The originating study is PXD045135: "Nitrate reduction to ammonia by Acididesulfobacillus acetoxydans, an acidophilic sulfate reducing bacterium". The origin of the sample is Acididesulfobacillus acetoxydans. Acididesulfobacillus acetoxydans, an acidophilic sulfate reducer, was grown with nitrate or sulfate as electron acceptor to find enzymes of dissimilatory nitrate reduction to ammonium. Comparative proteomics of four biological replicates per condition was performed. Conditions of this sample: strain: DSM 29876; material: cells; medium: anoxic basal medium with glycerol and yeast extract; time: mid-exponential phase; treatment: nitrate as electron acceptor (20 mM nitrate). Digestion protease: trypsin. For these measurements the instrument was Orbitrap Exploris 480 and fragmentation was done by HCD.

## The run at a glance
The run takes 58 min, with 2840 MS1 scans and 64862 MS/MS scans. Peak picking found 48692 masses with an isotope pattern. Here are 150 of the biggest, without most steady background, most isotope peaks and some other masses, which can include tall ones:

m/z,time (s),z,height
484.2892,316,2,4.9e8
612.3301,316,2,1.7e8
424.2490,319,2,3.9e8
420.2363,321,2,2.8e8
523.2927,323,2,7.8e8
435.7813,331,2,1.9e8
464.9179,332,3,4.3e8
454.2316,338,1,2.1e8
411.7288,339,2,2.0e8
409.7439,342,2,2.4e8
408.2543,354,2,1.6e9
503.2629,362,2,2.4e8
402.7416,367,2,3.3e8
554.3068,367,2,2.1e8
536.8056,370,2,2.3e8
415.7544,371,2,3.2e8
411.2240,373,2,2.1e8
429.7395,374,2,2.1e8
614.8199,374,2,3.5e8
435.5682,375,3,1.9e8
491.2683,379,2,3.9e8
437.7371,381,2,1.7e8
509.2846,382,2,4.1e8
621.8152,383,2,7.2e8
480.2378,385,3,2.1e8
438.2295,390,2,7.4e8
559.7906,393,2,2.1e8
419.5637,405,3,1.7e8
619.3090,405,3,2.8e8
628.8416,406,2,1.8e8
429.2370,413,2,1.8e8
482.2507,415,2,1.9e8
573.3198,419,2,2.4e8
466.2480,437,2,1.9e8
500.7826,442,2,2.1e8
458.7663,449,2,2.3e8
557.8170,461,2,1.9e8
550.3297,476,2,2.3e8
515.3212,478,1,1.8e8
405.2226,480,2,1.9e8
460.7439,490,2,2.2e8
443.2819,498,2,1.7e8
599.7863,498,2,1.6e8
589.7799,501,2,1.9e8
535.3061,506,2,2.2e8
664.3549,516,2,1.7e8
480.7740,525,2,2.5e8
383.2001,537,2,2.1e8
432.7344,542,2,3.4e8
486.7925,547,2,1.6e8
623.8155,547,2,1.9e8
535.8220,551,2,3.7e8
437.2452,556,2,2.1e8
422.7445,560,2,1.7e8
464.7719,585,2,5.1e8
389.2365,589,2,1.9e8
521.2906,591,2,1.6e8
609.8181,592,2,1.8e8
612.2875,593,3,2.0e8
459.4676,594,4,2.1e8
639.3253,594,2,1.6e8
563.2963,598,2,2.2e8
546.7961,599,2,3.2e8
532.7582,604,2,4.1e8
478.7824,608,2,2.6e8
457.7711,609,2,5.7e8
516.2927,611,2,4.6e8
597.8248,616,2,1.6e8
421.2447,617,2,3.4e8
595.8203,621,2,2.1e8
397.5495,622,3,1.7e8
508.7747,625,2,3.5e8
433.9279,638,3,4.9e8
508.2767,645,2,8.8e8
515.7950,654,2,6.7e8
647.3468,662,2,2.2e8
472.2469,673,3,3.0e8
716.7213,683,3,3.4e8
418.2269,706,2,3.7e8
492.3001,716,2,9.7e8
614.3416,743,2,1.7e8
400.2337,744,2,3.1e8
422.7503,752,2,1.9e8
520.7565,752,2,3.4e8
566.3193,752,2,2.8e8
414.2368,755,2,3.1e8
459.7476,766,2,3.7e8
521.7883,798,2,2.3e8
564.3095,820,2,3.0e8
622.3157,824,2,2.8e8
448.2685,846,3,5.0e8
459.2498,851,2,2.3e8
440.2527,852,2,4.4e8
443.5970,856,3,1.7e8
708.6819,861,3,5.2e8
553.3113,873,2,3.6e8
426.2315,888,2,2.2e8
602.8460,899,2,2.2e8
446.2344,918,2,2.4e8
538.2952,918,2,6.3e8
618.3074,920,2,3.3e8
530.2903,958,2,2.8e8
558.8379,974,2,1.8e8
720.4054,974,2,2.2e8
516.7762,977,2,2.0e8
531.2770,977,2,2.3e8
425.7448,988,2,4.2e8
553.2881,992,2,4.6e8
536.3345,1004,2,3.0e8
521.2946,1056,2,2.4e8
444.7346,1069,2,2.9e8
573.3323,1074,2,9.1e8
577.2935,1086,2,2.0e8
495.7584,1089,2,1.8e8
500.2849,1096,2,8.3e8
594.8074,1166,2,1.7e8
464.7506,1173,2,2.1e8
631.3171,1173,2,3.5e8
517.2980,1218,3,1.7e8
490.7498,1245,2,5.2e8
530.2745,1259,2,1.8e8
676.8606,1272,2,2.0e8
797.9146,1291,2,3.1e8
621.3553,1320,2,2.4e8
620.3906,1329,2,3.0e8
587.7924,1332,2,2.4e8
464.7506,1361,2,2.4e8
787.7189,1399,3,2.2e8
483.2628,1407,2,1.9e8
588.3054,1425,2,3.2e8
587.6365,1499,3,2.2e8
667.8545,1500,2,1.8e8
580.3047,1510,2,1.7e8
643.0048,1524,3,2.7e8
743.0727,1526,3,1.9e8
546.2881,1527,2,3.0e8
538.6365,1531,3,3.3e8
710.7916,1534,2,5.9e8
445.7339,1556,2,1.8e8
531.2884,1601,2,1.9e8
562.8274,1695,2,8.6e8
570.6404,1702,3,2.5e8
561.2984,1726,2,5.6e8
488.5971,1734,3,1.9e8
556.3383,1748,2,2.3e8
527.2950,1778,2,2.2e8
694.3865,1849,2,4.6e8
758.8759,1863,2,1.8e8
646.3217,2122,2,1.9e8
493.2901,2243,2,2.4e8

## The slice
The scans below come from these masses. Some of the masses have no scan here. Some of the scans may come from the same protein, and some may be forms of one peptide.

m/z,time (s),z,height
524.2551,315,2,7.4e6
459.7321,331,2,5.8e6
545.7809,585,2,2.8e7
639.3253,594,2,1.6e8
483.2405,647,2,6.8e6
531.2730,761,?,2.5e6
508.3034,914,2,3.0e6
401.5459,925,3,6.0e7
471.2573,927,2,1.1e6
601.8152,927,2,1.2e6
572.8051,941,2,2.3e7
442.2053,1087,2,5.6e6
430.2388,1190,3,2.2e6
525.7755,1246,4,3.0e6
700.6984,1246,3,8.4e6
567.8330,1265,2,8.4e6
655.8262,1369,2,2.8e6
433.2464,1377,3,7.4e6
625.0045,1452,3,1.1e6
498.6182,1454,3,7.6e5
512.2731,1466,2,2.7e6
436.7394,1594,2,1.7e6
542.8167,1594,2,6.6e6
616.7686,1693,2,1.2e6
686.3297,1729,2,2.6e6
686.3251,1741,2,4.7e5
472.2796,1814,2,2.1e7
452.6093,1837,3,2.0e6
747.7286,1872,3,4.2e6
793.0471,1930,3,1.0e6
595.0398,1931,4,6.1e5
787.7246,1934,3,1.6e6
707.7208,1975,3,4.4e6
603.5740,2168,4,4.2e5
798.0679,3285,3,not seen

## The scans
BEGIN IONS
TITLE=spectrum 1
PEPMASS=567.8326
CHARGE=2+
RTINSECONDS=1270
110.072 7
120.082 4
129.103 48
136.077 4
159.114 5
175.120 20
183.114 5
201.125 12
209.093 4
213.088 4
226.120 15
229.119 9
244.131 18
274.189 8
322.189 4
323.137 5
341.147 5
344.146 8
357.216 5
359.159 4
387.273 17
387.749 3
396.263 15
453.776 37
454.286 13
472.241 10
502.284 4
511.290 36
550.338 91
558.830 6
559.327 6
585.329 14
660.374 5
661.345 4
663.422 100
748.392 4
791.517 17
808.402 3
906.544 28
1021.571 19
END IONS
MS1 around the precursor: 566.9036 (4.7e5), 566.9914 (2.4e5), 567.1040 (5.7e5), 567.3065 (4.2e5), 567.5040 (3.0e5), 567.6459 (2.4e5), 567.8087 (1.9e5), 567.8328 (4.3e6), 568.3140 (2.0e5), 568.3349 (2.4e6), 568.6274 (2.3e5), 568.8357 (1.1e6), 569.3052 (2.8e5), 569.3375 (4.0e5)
Possible identities:
1. LDDKLYLVR (0.99)
Annotation: 136.077 Imm-Y; 175.120 y1; 201.125 a2; 229.119 b2; 244.131 internal-DK; 274.189 y2; 344.146 b3; 357.216 internal-DKL; 359.159 internal-DDK; 387.273 y3; 387.749 y6-NH3++; 396.263 y6++; 453.776 y7++; 472.241 b4; 502.284 y8-H2O++; 511.290 y8++; 550.338 y4; 558.830 p-H2O++; 559.327 p-H2O++ isotope; 585.329 b5; 663.422 y5; 748.392 b6; 791.517 y6; 906.544 y7; 1021.571 y8

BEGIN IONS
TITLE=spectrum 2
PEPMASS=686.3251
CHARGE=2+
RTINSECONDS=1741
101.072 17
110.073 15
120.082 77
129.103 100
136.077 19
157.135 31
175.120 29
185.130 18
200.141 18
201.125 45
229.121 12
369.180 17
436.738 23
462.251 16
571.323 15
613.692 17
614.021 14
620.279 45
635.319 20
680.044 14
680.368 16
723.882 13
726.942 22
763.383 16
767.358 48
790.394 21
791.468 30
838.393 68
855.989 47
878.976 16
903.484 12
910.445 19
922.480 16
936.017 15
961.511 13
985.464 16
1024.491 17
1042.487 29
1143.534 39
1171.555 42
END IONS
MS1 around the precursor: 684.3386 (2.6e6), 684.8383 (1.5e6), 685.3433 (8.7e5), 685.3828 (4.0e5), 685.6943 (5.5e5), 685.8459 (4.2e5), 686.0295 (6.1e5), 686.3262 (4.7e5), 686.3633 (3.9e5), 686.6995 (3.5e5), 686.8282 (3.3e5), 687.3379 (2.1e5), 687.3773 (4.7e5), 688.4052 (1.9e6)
Possible identities:
1. EVTGFAFGMGAER (0.99)
Annotation: 120.082 Imm-F; 175.120 y1; 201.125 a2; 229.121 b2; 369.180 b4-H2O; 767.358 y7; 838.393 y8; 985.464 y9; 1042.487 y10; 1143.534 y11

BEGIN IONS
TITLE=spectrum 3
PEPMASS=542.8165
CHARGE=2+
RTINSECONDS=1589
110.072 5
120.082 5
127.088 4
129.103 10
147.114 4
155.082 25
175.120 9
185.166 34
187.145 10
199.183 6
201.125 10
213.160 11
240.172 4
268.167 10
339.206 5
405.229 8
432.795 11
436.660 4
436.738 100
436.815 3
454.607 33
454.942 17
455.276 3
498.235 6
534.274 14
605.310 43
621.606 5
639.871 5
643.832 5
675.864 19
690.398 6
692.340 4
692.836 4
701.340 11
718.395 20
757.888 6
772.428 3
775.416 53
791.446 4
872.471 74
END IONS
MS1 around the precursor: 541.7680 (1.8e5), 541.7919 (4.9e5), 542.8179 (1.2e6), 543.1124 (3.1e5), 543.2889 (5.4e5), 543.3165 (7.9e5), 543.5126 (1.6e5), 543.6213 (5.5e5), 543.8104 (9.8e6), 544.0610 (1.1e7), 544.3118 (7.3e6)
Possible identities:
1. IVPGIAEVMR (0.99)
Annotation: 127.088 internal-PG-CO; 155.082 internal-PG; 175.120 y1; 185.166 a2; 213.160 b2; 268.167 internal-PGI; 339.206 internal-PGIA; 405.229 y3; 436.738 y8++; 534.274 y4; 605.310 y5; 718.395 y6; 775.416 y7; 872.471 y8

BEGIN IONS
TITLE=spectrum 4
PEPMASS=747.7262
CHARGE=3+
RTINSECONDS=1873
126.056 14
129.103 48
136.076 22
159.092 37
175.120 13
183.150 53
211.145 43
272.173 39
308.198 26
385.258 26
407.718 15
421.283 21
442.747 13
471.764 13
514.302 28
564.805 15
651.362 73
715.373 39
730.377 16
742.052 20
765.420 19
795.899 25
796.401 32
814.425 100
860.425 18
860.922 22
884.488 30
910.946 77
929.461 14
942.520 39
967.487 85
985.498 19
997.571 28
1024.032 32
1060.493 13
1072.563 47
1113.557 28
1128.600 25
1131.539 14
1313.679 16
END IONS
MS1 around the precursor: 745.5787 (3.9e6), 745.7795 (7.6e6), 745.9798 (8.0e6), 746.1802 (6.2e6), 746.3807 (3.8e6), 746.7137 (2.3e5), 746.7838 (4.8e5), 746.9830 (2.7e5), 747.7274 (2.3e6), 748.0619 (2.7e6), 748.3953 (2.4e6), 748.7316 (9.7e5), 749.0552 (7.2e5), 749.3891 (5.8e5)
Possible identities:
1. RLEAETLALLANTDSPEEIR (0.90)
Annotation: 175.120 y1; 442.747 b8++; 730.377 y6; 742.052 p-NH3+++; 884.488 b8; 997.571 b9; 1060.493 y9; 1131.539 y10

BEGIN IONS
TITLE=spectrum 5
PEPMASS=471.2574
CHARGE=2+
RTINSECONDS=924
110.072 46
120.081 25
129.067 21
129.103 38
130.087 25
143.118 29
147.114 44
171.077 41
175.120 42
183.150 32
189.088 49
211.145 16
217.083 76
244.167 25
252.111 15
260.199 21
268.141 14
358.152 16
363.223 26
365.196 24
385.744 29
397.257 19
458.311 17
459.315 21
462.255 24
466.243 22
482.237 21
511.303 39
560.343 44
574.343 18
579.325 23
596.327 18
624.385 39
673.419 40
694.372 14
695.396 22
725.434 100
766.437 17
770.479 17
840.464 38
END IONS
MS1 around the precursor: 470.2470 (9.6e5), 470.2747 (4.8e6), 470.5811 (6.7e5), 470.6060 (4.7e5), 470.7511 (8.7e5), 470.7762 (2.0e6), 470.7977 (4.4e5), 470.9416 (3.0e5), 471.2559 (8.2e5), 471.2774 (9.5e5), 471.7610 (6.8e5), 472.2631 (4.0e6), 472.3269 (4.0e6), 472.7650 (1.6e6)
Possible identities:
1. TDTLNHIK (0.99)
Annotation: 110.072 Imm-H; 129.103 y1-H2O; 130.087 y1-NH3; 147.114 y1; 189.088 a2; 217.083 b2; 252.111 internal-NH; 260.199 y2; 363.223 y6++; 365.196 internal-LNH; 397.257 y3; 462.255 p-H2O++; 466.243 internal-TLNH; 511.303 y4; 624.385 y5; 725.434 y6; 840.464 y7

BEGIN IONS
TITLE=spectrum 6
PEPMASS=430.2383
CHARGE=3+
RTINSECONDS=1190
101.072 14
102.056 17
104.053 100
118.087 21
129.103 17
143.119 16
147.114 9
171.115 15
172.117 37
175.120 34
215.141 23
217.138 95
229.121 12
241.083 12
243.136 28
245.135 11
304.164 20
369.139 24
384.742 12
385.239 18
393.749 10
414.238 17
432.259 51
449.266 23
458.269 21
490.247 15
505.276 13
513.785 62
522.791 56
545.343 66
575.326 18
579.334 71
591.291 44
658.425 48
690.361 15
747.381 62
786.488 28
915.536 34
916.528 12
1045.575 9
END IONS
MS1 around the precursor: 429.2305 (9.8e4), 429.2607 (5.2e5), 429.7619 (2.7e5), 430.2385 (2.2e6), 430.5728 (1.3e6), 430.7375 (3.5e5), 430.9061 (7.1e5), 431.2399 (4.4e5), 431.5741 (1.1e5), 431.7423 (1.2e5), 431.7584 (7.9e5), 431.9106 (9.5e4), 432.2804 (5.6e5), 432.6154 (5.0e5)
Possible identities:
1. MLEEQLLKER (0.99)
Annotation: 101.072 Imm-Q; 102.056 Imm-E; 104.053 Imm-M; 175.120 y1; 215.141 internal-LE-CO; 217.138 a2; 243.136 internal-LE; 245.135 b2; 304.164 y2; 384.742 y6-H2O++; 385.239 y6-NH3++; 393.749 y6++; 432.259 y3; 449.266 y7-H2O++; 458.269 y7++; 513.785 y8-H2O++; 522.791 y8++; 545.343 y4; 579.334 y9++; 658.425 y5; 786.488 y6; 915.536 y7
Apparently also in the isolation window: LGVTWER (2+, m/z 430.74): 171.115 b2; 490.247 y3; 591.291 y4; 690.361 y5; 747.381 y6

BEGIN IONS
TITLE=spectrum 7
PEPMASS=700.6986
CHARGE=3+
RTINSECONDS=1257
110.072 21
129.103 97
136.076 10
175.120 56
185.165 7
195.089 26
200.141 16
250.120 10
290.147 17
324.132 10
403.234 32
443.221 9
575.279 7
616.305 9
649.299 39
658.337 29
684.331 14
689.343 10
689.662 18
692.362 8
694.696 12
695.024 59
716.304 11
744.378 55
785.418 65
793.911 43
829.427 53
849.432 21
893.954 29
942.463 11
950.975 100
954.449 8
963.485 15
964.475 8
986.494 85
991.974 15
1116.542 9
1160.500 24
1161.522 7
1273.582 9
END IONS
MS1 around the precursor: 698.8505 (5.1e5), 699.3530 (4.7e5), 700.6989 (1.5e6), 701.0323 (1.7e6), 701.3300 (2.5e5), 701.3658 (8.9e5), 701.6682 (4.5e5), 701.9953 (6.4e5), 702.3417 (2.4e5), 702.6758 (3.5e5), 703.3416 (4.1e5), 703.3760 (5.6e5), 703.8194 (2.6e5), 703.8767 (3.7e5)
Possible identities:
1. KANEAVSGLSSRDPLGDIDR (0.99)
Annotation: 175.120 y1; 200.141 b2; 290.147 y2; 403.234 y3; 575.279 y5; 658.337 b13++; 694.696 p-H2O+++; 695.024 p-NH3+++; 744.378 y14++; 785.418 y7; 793.911 y15++; 829.427 y16++; 849.432 b17++; 893.954 y17++; 942.463 y18-NH3++; 950.975 y18++; 963.485 b19++; 986.494 y19++

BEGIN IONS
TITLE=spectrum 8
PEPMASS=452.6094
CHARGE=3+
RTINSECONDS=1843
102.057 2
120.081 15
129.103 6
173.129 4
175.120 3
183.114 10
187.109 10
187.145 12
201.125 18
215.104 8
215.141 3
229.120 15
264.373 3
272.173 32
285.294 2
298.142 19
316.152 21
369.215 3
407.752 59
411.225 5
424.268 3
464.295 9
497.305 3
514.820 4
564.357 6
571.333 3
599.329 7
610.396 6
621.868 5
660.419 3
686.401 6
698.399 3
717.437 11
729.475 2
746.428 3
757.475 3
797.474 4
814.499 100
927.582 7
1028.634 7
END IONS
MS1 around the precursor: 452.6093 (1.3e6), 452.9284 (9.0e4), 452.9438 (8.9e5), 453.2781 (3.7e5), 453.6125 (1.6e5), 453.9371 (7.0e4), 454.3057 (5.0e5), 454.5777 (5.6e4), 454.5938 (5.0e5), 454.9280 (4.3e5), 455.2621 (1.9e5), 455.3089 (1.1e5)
Possible identities:
1. IDVTLPGLRFPK (0.99)
Annotation: 120.081 Imm-F; 129.103 y1-H2O; 187.109 internal-DV-CO; 187.145 internal-TL-CO; 201.125 a2; 215.104 internal-DV; 215.141 internal-TL; 229.120 b2; 298.142 internal-DVT-H2O; 316.152 internal-DVT; 369.215 internal-TLPG; 407.752 y7++; 411.225 b4-H2O; 424.268 internal-PGLR; 464.295 y8++; 514.820 y9++; 564.357 y10++; 621.868 y11++; 660.419 y5; 797.474 y7-NH3; 814.499 y7; 927.582 y8; 1028.634 y9

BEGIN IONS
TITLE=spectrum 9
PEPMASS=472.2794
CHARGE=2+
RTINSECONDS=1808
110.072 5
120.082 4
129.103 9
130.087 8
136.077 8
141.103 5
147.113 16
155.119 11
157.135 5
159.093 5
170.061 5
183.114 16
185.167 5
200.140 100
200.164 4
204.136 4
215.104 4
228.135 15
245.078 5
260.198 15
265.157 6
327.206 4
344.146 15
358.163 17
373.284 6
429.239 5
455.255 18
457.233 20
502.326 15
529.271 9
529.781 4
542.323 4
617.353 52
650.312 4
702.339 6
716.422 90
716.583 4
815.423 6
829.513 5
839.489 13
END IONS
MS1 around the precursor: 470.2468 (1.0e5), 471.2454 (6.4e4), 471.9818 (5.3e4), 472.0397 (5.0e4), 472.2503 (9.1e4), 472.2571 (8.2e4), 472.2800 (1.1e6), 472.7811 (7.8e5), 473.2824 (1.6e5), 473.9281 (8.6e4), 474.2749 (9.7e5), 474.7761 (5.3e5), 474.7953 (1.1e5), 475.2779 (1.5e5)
Possible identities:
1. NLVDELIK (0.99)
Annotation: 129.103 y1-H2O; 130.087 y1-NH3; 147.113 y1; 200.140 a2; 215.104 internal-VD; 228.135 b2; 245.078 internal-DE; 260.198 y2; 327.206 b3; 344.146 internal-VDE; 358.163 internal-DEL; 373.284 y3; 457.233 internal-LVDE; 502.326 y4; 617.353 y5; 716.422 y6; 829.513 y7

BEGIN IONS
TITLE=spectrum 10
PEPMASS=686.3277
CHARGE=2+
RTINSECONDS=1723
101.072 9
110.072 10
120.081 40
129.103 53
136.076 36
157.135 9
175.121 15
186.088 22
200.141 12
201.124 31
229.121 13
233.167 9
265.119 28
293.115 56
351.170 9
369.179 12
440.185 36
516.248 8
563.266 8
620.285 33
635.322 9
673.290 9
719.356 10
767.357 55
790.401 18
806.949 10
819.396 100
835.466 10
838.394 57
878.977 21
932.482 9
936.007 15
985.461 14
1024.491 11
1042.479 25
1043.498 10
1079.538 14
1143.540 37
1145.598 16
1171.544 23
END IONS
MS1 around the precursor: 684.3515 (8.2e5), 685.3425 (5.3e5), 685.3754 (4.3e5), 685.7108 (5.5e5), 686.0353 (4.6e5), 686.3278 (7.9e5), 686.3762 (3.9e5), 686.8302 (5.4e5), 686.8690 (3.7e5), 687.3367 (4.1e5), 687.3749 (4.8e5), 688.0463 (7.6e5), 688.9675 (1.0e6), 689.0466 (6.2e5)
Same precursor as scan 2 and at about the same time. Shared peaks include that scan's b2, y1, y7, y8, y9, y10 and y11.
Possible identities:
1. EVTGFAFGMGAER (0.99)
Annotation: 120.081 Imm-F; 175.121 y1; 201.124 a2; 229.121 b2; 369.179 b4-H2O; 516.248 b5-H2O; 563.266 y5; 620.285 y6; 767.357 y7; 838.394 y8; 985.461 y9; 1024.491 y10-H2O; 1042.479 y10; 1143.540 y11

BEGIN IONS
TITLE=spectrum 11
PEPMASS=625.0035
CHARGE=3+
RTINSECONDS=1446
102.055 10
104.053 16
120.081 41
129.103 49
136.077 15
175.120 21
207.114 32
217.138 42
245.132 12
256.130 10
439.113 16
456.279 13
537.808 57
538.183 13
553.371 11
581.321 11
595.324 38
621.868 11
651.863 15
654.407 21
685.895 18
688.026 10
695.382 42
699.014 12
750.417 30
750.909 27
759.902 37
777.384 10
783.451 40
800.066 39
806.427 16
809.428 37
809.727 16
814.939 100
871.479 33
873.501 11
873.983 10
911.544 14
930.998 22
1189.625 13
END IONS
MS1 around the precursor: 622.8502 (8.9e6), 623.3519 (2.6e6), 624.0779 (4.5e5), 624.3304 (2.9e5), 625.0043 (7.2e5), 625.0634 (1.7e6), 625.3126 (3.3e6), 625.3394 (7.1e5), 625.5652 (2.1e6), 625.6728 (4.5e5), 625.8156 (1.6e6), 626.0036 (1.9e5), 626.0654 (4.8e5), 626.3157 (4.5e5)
Compared with scan 6, the neutral mass is about 584.30 Da heavier. Recurring here: that scan's b2 and y1. Moved by the same mass, divided by the ion's charge: that scan's y6++ to 685.895 (y11++ here), y7++ to 750.417 (y12++ here), y8++ to 814.939 (y13++ here), y9++ to 871.479 (y14++ here).
Possible identities:
1. MLEEQLLKERLEGER (0.90)
Annotation: 102.055 Imm-E; 104.053 Imm-M; 175.120 y1; 217.138 a2; 245.132 b2; 581.321 y14+++; 621.868 y10++; 685.895 y11++; 750.417 y12++; 806.427 y13-NH3++; 814.939 y13++; 871.479 y14++

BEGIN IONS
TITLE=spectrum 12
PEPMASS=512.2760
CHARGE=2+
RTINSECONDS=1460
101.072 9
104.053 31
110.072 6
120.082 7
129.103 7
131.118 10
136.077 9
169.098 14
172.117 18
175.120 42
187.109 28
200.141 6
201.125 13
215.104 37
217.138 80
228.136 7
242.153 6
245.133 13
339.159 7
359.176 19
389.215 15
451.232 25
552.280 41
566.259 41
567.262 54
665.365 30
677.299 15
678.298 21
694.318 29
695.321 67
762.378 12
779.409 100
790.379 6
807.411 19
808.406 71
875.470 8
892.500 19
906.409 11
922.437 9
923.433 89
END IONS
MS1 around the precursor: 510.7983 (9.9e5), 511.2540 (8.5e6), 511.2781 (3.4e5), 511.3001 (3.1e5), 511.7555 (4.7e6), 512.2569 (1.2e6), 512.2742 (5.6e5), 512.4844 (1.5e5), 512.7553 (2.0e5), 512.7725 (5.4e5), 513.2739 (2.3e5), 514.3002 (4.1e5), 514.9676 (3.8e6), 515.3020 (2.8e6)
Possible identities:
1. MLNLYVDR (0.90)
Annotation: 104.053 Imm-M; 136.077 Imm-Y; 175.120 y1; 217.138 a2; 245.133 b2; 359.176 b3; 389.215 y3; 552.280 y4; 665.365 y5; 762.378 y6-NH3; 779.409 y6; 875.470 y7-NH3; 892.500 y7

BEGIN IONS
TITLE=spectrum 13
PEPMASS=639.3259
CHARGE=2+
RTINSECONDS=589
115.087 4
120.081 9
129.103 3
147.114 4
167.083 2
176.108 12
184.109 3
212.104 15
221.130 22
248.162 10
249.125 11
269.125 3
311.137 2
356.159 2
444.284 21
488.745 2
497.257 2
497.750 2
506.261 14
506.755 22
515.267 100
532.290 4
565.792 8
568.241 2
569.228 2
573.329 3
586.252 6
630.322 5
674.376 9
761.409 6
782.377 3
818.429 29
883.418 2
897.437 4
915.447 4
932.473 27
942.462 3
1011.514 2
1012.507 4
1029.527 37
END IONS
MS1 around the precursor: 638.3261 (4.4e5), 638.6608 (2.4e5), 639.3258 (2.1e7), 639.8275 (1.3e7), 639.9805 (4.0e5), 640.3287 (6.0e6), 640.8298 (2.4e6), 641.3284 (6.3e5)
Possible identities:
1. FTPNGSTEPVTK (0.99)
Annotation: 120.081 Imm-F; 129.103 y1-H2O; 147.114 y1; 184.109 internal-PN-CO; 212.104 internal-PN; 221.130 a2; 248.162 y2; 249.125 b2; 269.125 internal-PNG; 356.159 internal-PNGS; 444.284 y4; 506.261 y10-H2O++; 506.755 y10-NH3++; 515.267 y10++; 565.792 y11++; 573.329 y5; 586.252 internal-PNGSTE; 630.322 p-H2O++; 674.376 y6; 761.409 y7; 818.429 y8; 915.447 y9-NH3; 932.473 y9; 1011.514 y10-H2O; 1012.507 y10-NH3; 1029.527 y10

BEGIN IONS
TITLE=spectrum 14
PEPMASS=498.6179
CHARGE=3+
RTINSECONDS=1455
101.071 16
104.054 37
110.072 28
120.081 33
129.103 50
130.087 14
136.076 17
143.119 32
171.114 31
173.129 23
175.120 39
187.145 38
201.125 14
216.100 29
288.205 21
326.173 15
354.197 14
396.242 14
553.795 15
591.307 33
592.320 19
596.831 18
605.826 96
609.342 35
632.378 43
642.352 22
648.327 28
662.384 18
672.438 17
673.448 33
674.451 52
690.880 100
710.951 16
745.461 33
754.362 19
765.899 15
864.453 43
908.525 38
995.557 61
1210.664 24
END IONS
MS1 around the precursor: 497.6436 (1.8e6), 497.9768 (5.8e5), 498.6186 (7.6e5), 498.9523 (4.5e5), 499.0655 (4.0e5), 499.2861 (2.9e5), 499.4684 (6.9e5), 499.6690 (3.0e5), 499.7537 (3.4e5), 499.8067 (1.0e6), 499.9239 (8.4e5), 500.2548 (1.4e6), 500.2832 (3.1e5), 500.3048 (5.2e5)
Possible identities:
1. LGISQSYISRLEK (0.99)
Annotation: 101.071 Imm-Q; 129.103 y1-H2O; 130.087 y1-NH3; 136.076 Imm-Y; 143.119 a2; 171.114 b2; 173.129 internal-IS-CO; 201.125 internal-IS; 216.100 internal-SQ; 553.795 y9-NH3++; 596.831 y10-H2O++; 605.826 y10++; 632.378 y5; 690.880 y12++; 745.461 y6; 908.525 y7; 995.557 y8; 1210.664 y10

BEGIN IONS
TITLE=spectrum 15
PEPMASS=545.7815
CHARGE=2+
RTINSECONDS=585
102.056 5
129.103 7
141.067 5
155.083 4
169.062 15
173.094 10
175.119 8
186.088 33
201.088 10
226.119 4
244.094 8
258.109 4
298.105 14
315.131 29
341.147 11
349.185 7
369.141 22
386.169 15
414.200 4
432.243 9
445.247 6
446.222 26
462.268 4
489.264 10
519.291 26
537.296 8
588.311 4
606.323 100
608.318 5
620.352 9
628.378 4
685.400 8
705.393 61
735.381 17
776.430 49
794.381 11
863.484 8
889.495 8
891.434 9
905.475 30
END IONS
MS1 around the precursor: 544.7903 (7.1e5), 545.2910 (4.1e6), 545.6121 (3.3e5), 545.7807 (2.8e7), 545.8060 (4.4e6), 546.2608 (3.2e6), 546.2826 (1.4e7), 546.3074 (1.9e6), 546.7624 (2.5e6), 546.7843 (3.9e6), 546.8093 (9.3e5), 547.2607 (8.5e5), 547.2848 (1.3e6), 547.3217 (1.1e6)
Possible identities:
1. ANEAVSGLSSR (0.99)
Annotation: 102.056 Imm-E; 169.062 b2-NH3; 175.119 y1; 186.088 b2; 244.094 internal-NE; 298.105 b3-NH3; 315.131 b3; 349.185 y3; 369.141 b4-NH3; 386.169 b4; 414.200 internal-NEAV; 445.247 y4-NH3; 462.268 y4; 519.291 y5; 588.311 y6-H2O; 606.323 y6; 705.393 y7; 776.430 y8; 905.475 y9
Apparently also in the isolation window: AEGFGPEVKR (2+, m/z 545.29): 201.088 b2; 258.109 b3; 628.378 y5; 685.400 y6; 889.495 y8

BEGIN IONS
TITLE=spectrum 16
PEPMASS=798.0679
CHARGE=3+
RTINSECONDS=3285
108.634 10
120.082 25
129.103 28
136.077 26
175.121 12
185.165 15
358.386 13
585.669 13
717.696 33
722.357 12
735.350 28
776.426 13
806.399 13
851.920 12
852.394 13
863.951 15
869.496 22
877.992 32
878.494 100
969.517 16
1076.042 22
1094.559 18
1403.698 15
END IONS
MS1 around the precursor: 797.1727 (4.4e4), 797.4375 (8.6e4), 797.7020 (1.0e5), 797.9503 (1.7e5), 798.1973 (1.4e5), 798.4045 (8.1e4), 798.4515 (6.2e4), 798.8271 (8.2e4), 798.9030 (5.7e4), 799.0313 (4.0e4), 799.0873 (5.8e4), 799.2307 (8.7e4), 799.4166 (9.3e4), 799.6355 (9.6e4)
Possible identities: unassigned

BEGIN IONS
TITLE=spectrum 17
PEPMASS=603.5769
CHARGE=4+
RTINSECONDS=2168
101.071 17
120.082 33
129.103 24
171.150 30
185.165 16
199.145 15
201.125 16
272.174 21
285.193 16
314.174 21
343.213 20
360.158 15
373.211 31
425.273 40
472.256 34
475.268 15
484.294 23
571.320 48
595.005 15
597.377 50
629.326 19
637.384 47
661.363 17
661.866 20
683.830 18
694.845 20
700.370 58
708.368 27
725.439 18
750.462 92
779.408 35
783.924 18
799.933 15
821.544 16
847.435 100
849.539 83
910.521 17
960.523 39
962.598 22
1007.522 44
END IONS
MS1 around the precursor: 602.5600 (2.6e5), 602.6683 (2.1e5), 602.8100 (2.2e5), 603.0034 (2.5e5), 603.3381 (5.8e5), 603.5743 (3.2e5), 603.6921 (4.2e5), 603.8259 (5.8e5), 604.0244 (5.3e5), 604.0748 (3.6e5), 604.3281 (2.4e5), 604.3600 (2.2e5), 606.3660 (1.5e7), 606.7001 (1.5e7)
Possible identities:
1. VRDLLQANIMDIVNKAEDPEK (0.90)
Annotation: 101.071 Imm-Q; 120.082 b2-NH3++; 129.103 y1-H2O; 343.213 a3; 373.211 y3; 484.294 b4; 597.377 b5; 629.326 y11++; 694.845 y12++; 725.439 b6; 910.521 b8
Apparently also in the isolation window: RQLAPAIVLFEVEAPR (3+, m/z 603.69): 272.174 y2; 472.256 y4; 637.384 b6; 700.370 y6; 847.435 y7; 849.539 b8; 960.523 y8

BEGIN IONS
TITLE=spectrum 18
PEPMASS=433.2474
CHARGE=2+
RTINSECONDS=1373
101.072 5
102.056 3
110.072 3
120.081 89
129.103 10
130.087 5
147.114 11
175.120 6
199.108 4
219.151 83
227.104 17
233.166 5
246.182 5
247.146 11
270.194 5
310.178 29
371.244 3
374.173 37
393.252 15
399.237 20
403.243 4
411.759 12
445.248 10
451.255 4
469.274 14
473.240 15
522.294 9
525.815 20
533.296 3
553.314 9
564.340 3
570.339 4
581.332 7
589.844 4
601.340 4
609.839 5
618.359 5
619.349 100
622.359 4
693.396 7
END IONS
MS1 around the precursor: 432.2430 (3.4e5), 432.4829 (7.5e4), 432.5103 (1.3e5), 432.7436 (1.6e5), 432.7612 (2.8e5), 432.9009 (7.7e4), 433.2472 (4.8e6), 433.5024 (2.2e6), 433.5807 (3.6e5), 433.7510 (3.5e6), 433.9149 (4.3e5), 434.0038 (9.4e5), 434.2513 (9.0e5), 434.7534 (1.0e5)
Possible identities:
1. FVPEFVK (0.99)
Annotation: 102.056 Imm-E; 120.081 Imm-F; 129.103 y1-H2O; 130.087 y1-NH3; 147.114 y1; 199.108 internal-PE-CO; 219.151 a2; 227.104 internal-PE; 246.182 y2; 247.146 b2; 310.178 y5++; 374.173 internal-PEF; 393.252 y3; 445.248 a4; 473.240 b4; 522.294 y4; 601.340 y5-H2O; 619.349 y5

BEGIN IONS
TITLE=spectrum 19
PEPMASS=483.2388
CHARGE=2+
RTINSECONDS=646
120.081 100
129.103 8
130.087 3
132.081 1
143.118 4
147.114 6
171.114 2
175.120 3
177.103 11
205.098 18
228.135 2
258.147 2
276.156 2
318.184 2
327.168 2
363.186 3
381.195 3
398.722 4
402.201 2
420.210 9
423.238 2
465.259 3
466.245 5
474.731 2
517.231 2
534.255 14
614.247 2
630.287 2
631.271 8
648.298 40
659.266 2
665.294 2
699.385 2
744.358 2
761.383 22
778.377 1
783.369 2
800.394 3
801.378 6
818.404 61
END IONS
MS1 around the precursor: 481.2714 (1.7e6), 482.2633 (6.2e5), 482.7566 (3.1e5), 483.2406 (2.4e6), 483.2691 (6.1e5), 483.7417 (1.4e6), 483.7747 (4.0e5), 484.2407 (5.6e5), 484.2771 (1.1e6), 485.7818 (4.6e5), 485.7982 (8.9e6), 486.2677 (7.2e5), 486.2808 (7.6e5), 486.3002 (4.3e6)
Possible identities:
1. FGLNNGSEK (0.99)
Annotation: 120.081 Imm-F; 129.103 y1-H2O; 130.087 y1-NH3; 143.118 internal-GL-CO; 147.114 y1; 171.114 internal-GL; 177.103 a2; 205.098 b2; 228.135 internal-LN; 258.147 y2-H2O; 276.156 y2; 318.184 b3; 363.186 y3; 381.195 y7++; 402.201 y4-H2O; 420.210 y4; 474.731 p-NH3++; 517.231 y5-NH3; 534.255 y5; 630.287 y6-H2O; 631.271 y6-NH3; 648.298 y6; 744.358 y7-NH3; 761.383 y7; 800.394 y8-H2O; 801.378 y8-NH3; 818.404 y8

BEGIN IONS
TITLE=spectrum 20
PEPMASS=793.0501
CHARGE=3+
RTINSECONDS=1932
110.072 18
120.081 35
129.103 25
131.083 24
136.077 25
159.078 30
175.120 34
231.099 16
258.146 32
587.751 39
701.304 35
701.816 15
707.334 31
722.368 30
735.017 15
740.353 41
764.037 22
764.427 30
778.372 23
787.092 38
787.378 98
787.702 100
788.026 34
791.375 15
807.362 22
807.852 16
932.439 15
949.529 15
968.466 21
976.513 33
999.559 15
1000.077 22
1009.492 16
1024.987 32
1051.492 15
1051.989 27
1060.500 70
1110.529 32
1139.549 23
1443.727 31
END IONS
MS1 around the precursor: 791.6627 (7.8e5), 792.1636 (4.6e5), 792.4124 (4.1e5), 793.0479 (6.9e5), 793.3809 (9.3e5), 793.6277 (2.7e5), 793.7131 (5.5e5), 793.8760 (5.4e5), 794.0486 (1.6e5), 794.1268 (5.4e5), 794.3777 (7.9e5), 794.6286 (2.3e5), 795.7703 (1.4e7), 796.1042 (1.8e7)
Possible identities:
1. SAVANAEHNLELNPDELFVTR, carrying a potassium ion in place of a proton (+37.956 Da) at an undetermined site (0.40)
Annotation: 110.072 Imm-H; 120.081 Imm-F; 131.083 a2; 159.078 b2; 175.120 y1; 258.146 b3; 587.751 b11++; 701.304 b13++; 707.334 y18+++; 740.353 y19+++; 764.037 y20+++; 764.427 y6; 787.378 p-NH3+++; 807.362 b15++; 932.439 y15++; 976.513 y8; 1024.987 y17++; 1051.492 b19++; 1051.989 y18-NH3++; 1060.500 y18++

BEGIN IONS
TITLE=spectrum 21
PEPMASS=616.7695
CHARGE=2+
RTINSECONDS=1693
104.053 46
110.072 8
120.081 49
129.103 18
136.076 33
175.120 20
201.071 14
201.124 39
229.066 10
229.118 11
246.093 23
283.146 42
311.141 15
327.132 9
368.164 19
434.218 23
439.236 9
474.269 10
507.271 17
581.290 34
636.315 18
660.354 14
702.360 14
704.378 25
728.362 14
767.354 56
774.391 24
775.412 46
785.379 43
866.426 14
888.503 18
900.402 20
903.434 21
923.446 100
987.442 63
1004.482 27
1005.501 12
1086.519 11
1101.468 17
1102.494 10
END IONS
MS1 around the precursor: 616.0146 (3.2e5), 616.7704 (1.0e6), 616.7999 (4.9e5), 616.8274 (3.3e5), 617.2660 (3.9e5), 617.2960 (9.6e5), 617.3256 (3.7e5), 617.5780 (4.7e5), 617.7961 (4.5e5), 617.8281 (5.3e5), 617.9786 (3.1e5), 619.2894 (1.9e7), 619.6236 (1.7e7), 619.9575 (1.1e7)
Possible identities:
1. MNSDGFFGAMR (0.99)
Annotation: 104.053 Imm-M; 120.081 Imm-F; 175.120 y1; 229.066 b2-NH3; 246.093 b2; 434.218 y4; 581.290 y5; 728.362 y6; 785.379 y7; 900.402 y8; 987.442 y9; 1101.468 y10
Apparently also in the isolation window: FYGVMEGQFR (2+, m/z 617.29): 311.141 b2; 368.164 b3; 507.271 y4; 636.315 y5; 767.354 y6; 866.426 y7; 923.446 y8

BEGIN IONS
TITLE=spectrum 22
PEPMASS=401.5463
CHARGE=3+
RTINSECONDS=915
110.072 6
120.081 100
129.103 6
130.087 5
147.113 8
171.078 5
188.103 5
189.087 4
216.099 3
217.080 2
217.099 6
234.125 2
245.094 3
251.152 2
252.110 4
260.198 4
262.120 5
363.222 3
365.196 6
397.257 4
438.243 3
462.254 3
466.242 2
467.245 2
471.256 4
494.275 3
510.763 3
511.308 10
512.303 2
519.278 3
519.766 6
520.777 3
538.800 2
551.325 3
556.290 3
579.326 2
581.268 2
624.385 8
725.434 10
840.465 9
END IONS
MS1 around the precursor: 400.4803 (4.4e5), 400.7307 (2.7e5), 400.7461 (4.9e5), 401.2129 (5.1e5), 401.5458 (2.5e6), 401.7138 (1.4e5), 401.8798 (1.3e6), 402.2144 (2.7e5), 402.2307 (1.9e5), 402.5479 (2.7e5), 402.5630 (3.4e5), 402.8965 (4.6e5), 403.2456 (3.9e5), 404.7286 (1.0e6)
Compared with scan 5, this peptide measures about 261.12 Da heavier. The peaks in common include scan 5's y1, y2, y3, y5, y6, y6++ and y7.
Possible identities:
1. FNTDTLNHIK (0.99)
Annotation: 110.072 Imm-H; 120.081 Imm-F; 129.103 y1-H2O; 130.087 y1-NH3; 147.113 y1; 188.103 internal-NT-CO; 216.099 internal-NT; 234.125 a2; 245.094 b2-NH3; 251.152 internal-HI; 252.110 internal-NH; 260.198 y2; 262.120 b2; 363.222 y6++; 365.196 internal-LNH; 397.257 y3; 462.254 y8-H2O++; 466.242 internal-TLNH; 471.256 y8++; 494.275 y4-NH3; 519.278 y9-H2O++; 519.766 y9-NH3++; 624.385 y5; 725.434 y6; 840.465 y7

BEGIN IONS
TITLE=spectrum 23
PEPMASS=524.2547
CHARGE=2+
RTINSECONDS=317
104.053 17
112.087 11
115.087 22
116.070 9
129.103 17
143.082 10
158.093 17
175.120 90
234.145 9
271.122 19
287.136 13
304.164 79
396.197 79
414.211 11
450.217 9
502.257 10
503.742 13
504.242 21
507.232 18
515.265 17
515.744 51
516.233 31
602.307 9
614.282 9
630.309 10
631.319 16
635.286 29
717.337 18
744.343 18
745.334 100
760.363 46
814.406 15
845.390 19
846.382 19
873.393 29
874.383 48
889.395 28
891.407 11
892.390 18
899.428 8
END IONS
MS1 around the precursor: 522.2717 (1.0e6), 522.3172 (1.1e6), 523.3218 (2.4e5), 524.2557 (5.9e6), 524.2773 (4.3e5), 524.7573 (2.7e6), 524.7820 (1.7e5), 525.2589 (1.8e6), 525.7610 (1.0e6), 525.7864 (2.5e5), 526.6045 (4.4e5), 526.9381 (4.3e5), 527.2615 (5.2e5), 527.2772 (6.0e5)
Possible identities:
1. MRENVNER (0.99)
Annotation: 104.053 Imm-M; 112.087 Imm-R-NH3; 158.093 y1-NH3; 175.120 y1; 271.122 b2-NH3; 287.136 y2-NH3; 304.164 y2; 515.744 p-NH3++; 602.307 a5; 630.309 b5; 631.319 y5; 744.343 b6; 760.363 y6; 873.393 b7
Apparently also in the isolation window: AADRMAEER (2+, m/z 524.75): 143.082 b2; 414.211 b4; 504.242 y4; 635.286 y5; 745.334 b7; 874.383 b8

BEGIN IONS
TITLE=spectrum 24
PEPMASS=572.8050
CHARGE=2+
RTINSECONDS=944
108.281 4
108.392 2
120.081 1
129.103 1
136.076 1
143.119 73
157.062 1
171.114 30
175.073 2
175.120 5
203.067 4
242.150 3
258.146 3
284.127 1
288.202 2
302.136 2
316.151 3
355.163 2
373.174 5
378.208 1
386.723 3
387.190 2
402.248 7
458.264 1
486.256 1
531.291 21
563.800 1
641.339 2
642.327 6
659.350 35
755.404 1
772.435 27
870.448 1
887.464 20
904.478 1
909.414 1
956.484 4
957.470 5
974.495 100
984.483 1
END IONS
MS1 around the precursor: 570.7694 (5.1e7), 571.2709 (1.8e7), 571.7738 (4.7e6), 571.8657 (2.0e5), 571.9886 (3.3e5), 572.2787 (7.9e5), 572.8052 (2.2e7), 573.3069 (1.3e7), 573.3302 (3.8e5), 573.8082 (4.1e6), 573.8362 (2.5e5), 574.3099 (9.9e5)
Possible identities:
1. AVSDLQENLR (0.99)
Annotation: 143.119 a2; 171.114 b2; 175.073 internal-SD-CO; 175.120 y1; 203.067 internal-SD; 242.150 internal-LQ; 258.146 b3; 284.127 internal-VSD-H2O; 288.202 y2; 302.136 internal-VSD; 316.151 internal-SDL; 355.163 b4-H2O; 373.174 b4; 378.208 y6-NH3++; 386.723 y6++; 402.248 y3; 458.264 a5; 486.256 b5; 531.291 y4; 563.800 p-H2O++; 641.339 y5-H2O; 642.327 y5-NH3; 659.350 y5; 755.404 y6-NH3; 772.435 y6; 887.464 y7; 956.484 y8-H2O; 957.470 y8-NH3; 974.495 y8

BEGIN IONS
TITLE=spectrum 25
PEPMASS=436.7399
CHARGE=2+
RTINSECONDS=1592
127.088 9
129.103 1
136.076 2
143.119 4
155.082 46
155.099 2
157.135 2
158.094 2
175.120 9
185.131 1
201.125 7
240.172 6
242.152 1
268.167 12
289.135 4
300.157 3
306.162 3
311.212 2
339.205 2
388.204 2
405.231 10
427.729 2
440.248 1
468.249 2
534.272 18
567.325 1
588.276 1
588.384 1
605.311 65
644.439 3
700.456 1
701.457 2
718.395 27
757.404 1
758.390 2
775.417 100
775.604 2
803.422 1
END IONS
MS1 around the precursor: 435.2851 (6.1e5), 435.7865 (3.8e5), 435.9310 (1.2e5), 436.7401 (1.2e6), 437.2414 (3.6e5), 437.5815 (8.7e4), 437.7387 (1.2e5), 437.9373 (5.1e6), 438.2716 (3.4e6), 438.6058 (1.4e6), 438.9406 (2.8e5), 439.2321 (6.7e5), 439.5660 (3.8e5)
Relative to scan 3, this peptide measures about 212.15 Da lighter. The two peak together, so the shorter may have broken off the longer in the ion source. The peaks in common include that scan's y1, y3, y4, y5, y6 and y7.
Possible identities:
1. PGIAEVMR (0.99)
Annotation: 127.088 a2; 155.082 b2; 157.135 internal-IA-CO; 158.094 y1-NH3; 175.120 y1; 185.131 internal-IA; 240.172 a3; 242.152 internal-GIA; 268.167 b3; 289.135 y2-NH3; 300.157 internal-AEV; 306.162 y2; 311.212 a4; 339.205 b4; 388.204 y3-NH3; 405.231 y3; 427.729 p-H2O++; 468.249 b5; 534.272 y4; 605.311 y5; 718.395 y6; 757.404 y7-H2O; 758.390 y7-NH3; 775.417 y7

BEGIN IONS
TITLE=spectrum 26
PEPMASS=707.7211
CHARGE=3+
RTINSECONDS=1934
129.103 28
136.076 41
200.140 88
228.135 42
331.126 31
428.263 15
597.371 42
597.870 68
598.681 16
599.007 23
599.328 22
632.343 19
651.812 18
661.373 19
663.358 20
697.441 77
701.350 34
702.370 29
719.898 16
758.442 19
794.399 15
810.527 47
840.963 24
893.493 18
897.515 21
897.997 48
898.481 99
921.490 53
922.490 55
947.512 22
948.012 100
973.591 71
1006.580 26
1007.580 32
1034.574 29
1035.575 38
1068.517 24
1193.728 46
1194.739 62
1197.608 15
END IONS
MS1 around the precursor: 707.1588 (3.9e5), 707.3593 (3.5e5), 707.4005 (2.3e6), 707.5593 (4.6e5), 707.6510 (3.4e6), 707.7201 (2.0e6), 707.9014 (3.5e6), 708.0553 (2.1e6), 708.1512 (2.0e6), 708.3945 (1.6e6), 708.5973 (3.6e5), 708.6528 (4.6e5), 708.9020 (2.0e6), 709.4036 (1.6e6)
Possible identities:
1. NLVDELIKKGEEEHQALR (0.60)
Annotation: 200.140 a2; 228.135 b2; 947.512 y16++; 1068.517 y9

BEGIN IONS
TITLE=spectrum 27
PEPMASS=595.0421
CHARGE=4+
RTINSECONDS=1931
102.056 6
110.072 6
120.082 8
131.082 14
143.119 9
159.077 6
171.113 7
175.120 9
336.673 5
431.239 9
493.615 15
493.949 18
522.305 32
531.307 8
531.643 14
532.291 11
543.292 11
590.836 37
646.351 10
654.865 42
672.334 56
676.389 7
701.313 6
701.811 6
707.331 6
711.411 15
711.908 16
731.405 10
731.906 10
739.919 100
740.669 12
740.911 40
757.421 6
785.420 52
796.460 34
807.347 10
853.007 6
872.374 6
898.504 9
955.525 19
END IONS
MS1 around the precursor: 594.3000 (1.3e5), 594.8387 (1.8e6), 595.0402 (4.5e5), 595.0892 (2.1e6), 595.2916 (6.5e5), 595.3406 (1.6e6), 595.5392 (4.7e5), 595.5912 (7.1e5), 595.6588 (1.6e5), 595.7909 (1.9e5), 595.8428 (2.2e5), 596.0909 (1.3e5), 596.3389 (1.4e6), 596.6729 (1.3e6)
Possible identities:
1. SAVANAEHNLELNPDELFVTR and a potassium ion in place of a proton (+37.956 Da), position not fixed by the fragments (0.30)
Annotation: 102.056 Imm-E; 110.072 Imm-H; 120.082 Imm-F; 131.082 a2; 159.077 b2; 175.120 y1; 522.305 y4; 701.313 b13++; 701.811 b13++ isotope; 707.331 y18+++; 807.347 b15++

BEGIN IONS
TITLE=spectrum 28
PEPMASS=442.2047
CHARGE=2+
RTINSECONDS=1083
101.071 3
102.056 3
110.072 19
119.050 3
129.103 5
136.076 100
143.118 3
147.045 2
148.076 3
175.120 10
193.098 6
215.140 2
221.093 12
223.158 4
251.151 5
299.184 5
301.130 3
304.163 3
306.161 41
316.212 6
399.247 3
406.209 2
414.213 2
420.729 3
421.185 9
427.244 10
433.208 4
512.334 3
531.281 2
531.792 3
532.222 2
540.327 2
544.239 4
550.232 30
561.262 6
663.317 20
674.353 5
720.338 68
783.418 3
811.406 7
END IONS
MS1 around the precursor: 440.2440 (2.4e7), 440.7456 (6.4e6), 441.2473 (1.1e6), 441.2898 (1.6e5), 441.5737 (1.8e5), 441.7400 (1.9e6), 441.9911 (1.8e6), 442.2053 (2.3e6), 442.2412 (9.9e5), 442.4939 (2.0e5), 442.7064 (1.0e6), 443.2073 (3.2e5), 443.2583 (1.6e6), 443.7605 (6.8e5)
Possible identities:
1. YGIEDMR (0.99)
Annotation: 102.056 Imm-E; 136.076 Imm-Y; 175.120 y1; 193.098 a2; 221.093 b2; 306.161 y2; 421.185 y3; 532.222 y4-H2O; 550.232 y4; 663.317 y5; 720.338 y6
Apparently also in the isolation window: RAAQLYHLHLQEER (4+, m/z 441.74): 299.184 b3; 304.163 y2; 427.244 b4; 433.208 y3; 540.327 b5; 561.262 y4; 674.353 y5; 811.406 y6

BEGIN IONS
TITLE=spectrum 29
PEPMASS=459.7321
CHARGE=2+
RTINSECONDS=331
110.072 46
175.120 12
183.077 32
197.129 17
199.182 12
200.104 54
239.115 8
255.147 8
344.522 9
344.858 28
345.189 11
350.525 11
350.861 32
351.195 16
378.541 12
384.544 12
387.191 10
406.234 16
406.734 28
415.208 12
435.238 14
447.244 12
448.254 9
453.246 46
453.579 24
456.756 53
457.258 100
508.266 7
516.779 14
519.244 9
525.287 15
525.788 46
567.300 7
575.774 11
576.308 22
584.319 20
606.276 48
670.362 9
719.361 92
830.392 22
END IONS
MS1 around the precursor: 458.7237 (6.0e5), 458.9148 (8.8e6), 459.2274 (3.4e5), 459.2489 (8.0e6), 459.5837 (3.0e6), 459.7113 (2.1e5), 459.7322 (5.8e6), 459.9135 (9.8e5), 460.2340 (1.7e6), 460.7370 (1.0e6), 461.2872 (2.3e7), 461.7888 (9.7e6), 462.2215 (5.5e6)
Possible identities:
1. AQLSDQEK (0.90)
Annotation: 183.077 b2-NH3; 200.104 b2; 387.191 y3-NH3; 415.208 y7-H2O++; 519.244 y4; 606.276 y5; 719.361 y6; 830.392 y7-NH3

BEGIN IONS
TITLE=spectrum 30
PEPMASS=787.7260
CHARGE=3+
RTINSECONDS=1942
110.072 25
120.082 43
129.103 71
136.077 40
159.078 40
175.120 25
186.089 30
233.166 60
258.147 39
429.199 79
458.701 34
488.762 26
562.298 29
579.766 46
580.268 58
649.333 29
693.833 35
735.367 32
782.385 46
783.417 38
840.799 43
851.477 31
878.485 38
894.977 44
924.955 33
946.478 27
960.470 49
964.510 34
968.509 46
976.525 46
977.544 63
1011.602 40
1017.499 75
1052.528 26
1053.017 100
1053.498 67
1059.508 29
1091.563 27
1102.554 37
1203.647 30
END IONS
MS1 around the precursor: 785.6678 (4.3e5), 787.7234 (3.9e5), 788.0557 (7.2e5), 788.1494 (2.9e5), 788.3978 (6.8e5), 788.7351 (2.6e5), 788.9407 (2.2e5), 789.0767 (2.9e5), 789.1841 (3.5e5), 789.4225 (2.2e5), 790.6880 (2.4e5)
Possible identities:
1. SAVANAEHNLELNPDELFVTR plus a sodium ion in place of a proton (+21.982 Da), site not determined (0.40)
Annotation: 110.072 Imm-H; 120.082 Imm-F; 159.078 b2; 175.120 y1; 258.147 b3; 458.701 b9++; 488.762 y8++; 579.766 b11++; 580.268 b11++ isotope; 976.525 y8; 1052.528 y18++; 1203.647 y10

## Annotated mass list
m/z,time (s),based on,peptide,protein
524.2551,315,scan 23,MRENVNER,Polyhydroxyalkanoate synthesis regulator (A0A8S0WEJ7)
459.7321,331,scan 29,AQLSDQEK,PspA/IM30 family (A0A8S0WGD1)
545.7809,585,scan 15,ANEAVSGLSSR,PspA/IM30 family (A0A8S0WGD1)
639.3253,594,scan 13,FTPNGSTEPVTK,rplV
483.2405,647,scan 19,FGLNNGSEK,RNA polymerase sigma factor (A0A8S0X6Y0)
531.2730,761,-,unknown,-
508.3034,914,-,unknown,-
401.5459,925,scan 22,FNTDTLNHIK,Ferredoxin-like protein (A0A8S0WPF0)
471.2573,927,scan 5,TDTLNHIK,Ferredoxin-like protein (A0A8S0WPF0)
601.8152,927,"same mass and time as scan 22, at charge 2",FNTDTLNHIK,Ferredoxin-like protein (A0A8S0WPF0)
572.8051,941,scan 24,AVSDLQENLR,PspA/IM30 family (A0A8S0WGD1)
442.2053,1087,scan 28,YGIEDMR,pheS
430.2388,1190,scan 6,MLEEQLLKER,pheS
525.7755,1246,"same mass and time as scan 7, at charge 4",KANEAVSGLSSRDPLGDIDR,PspA/IM30 family (A0A8S0WGD1)
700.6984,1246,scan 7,KANEAVSGLSSRDPLGDIDR,PspA/IM30 family (A0A8S0WGD1)
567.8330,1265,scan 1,LDDKLYLVR,Ferredoxin-like protein (A0A8S0WPF0)
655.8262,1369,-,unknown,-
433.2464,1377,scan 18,FVPEFVK,rpe
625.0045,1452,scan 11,MLEEQLLKERLEGER,pheS
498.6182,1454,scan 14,LGISQSYISRLEK,RNA polymerase sigma factor (A0A8S0X6Y0)
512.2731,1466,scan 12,MLNLYVDR,PspA/IM30 family (A0A8S0WGD1)
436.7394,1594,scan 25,PGIAEVMR,Molybdenum cofactor synthesis protein (A0A8S0WMR7)
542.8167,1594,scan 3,IVPGIAEVMR,Molybdenum cofactor synthesis protein (A0A8S0WMR7)
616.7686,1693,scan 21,MNSDGFFGAMR,RNA polymerase sigma factor (A0A8S0X6Y0)
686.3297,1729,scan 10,EVTGFAFGMGAER,pheS
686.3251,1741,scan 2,EVTGFAFGMGAER,pheS
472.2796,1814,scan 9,NLVDELIK,Polyhydroxyalkanoate synthesis regulator (A0A8S0WEJ7)
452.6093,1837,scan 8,IDVTLPGLRFPK,pheS
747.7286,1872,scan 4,RLEAETLALLANTDSPEEIR,pheS
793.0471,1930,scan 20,SAVANAEHNLELNPDELFVTR + a potassium ion in place of a proton (+37.956 Da) (site open) (only a guess),"rplV, if the peptide is right"
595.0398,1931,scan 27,SAVANAEHNLELNPDELFVTR with a potassium ion in place of a proton (+37.956 Da); the site is not settled (only a guess),"rplV, if the peptide is right"
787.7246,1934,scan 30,SAVANAEHNLELNPDELFVTR with a sodium ion in place of a proton (+21.982 Da) (unlocalised) (only a guess),"rplV, if the peptide is right"
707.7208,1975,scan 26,NLVDELIKKGEEEHQALR (uncertain),"Polyhydroxyalkanoate synthesis regulator (A0A8S0WEJ7), if the peptide is right"
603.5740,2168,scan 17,VRDLLQANIMDIVNKAEDPEK,PspA/IM30 family (A0A8S0WGD1)
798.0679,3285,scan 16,unknown,-

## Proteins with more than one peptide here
- Scans 1, 5 and 22: 3 peptides of Ferredoxin-like protein (DEACI_2544, A0A8S0WPF0). These scans cover residues 3-21 of its 92 residues.
- Scans 2, 4, 6, 8, 10, 11 and 28: 6 peptides of Phenylalanine--tRNA ligase alpha subunit (pheS, A0A8S0WVZ3). These scans cover residues 10-29, 81-107, 306-318 and 324-330 of its 343 residues.
- Scans 3 and 25: 2 peptides of Molybdenum cofactor synthesis protein (DEACI_0603, A0A8S0WMR7). These scans cover residues 91-100 of its 167 residues.
- Scans 7, 12, 15, 17, 24 and 29: 6 peptides of PspA/IM30 family (DEACI_2451, A0A8S0WGD1). These scans cover residues 21-49, 120-137 and 165-184 of its 239 residues.
- Scans 9 and 23: 2 peptides of Polyhydroxyalkanoate synthesis regulator (DEACI_0844, A0A8S0WEJ7). These scans cover residues 43-50 and 63-70 of its 107 residues. Scan 26 may belong here too.
- Scans 14, 19 and 21: 3 peptides of RNA polymerase sigma factor (DEACI_0181, A0A8S0X6Y0). These scans cover residues 1-11, 203-211 and 220-232 of its 246 residues.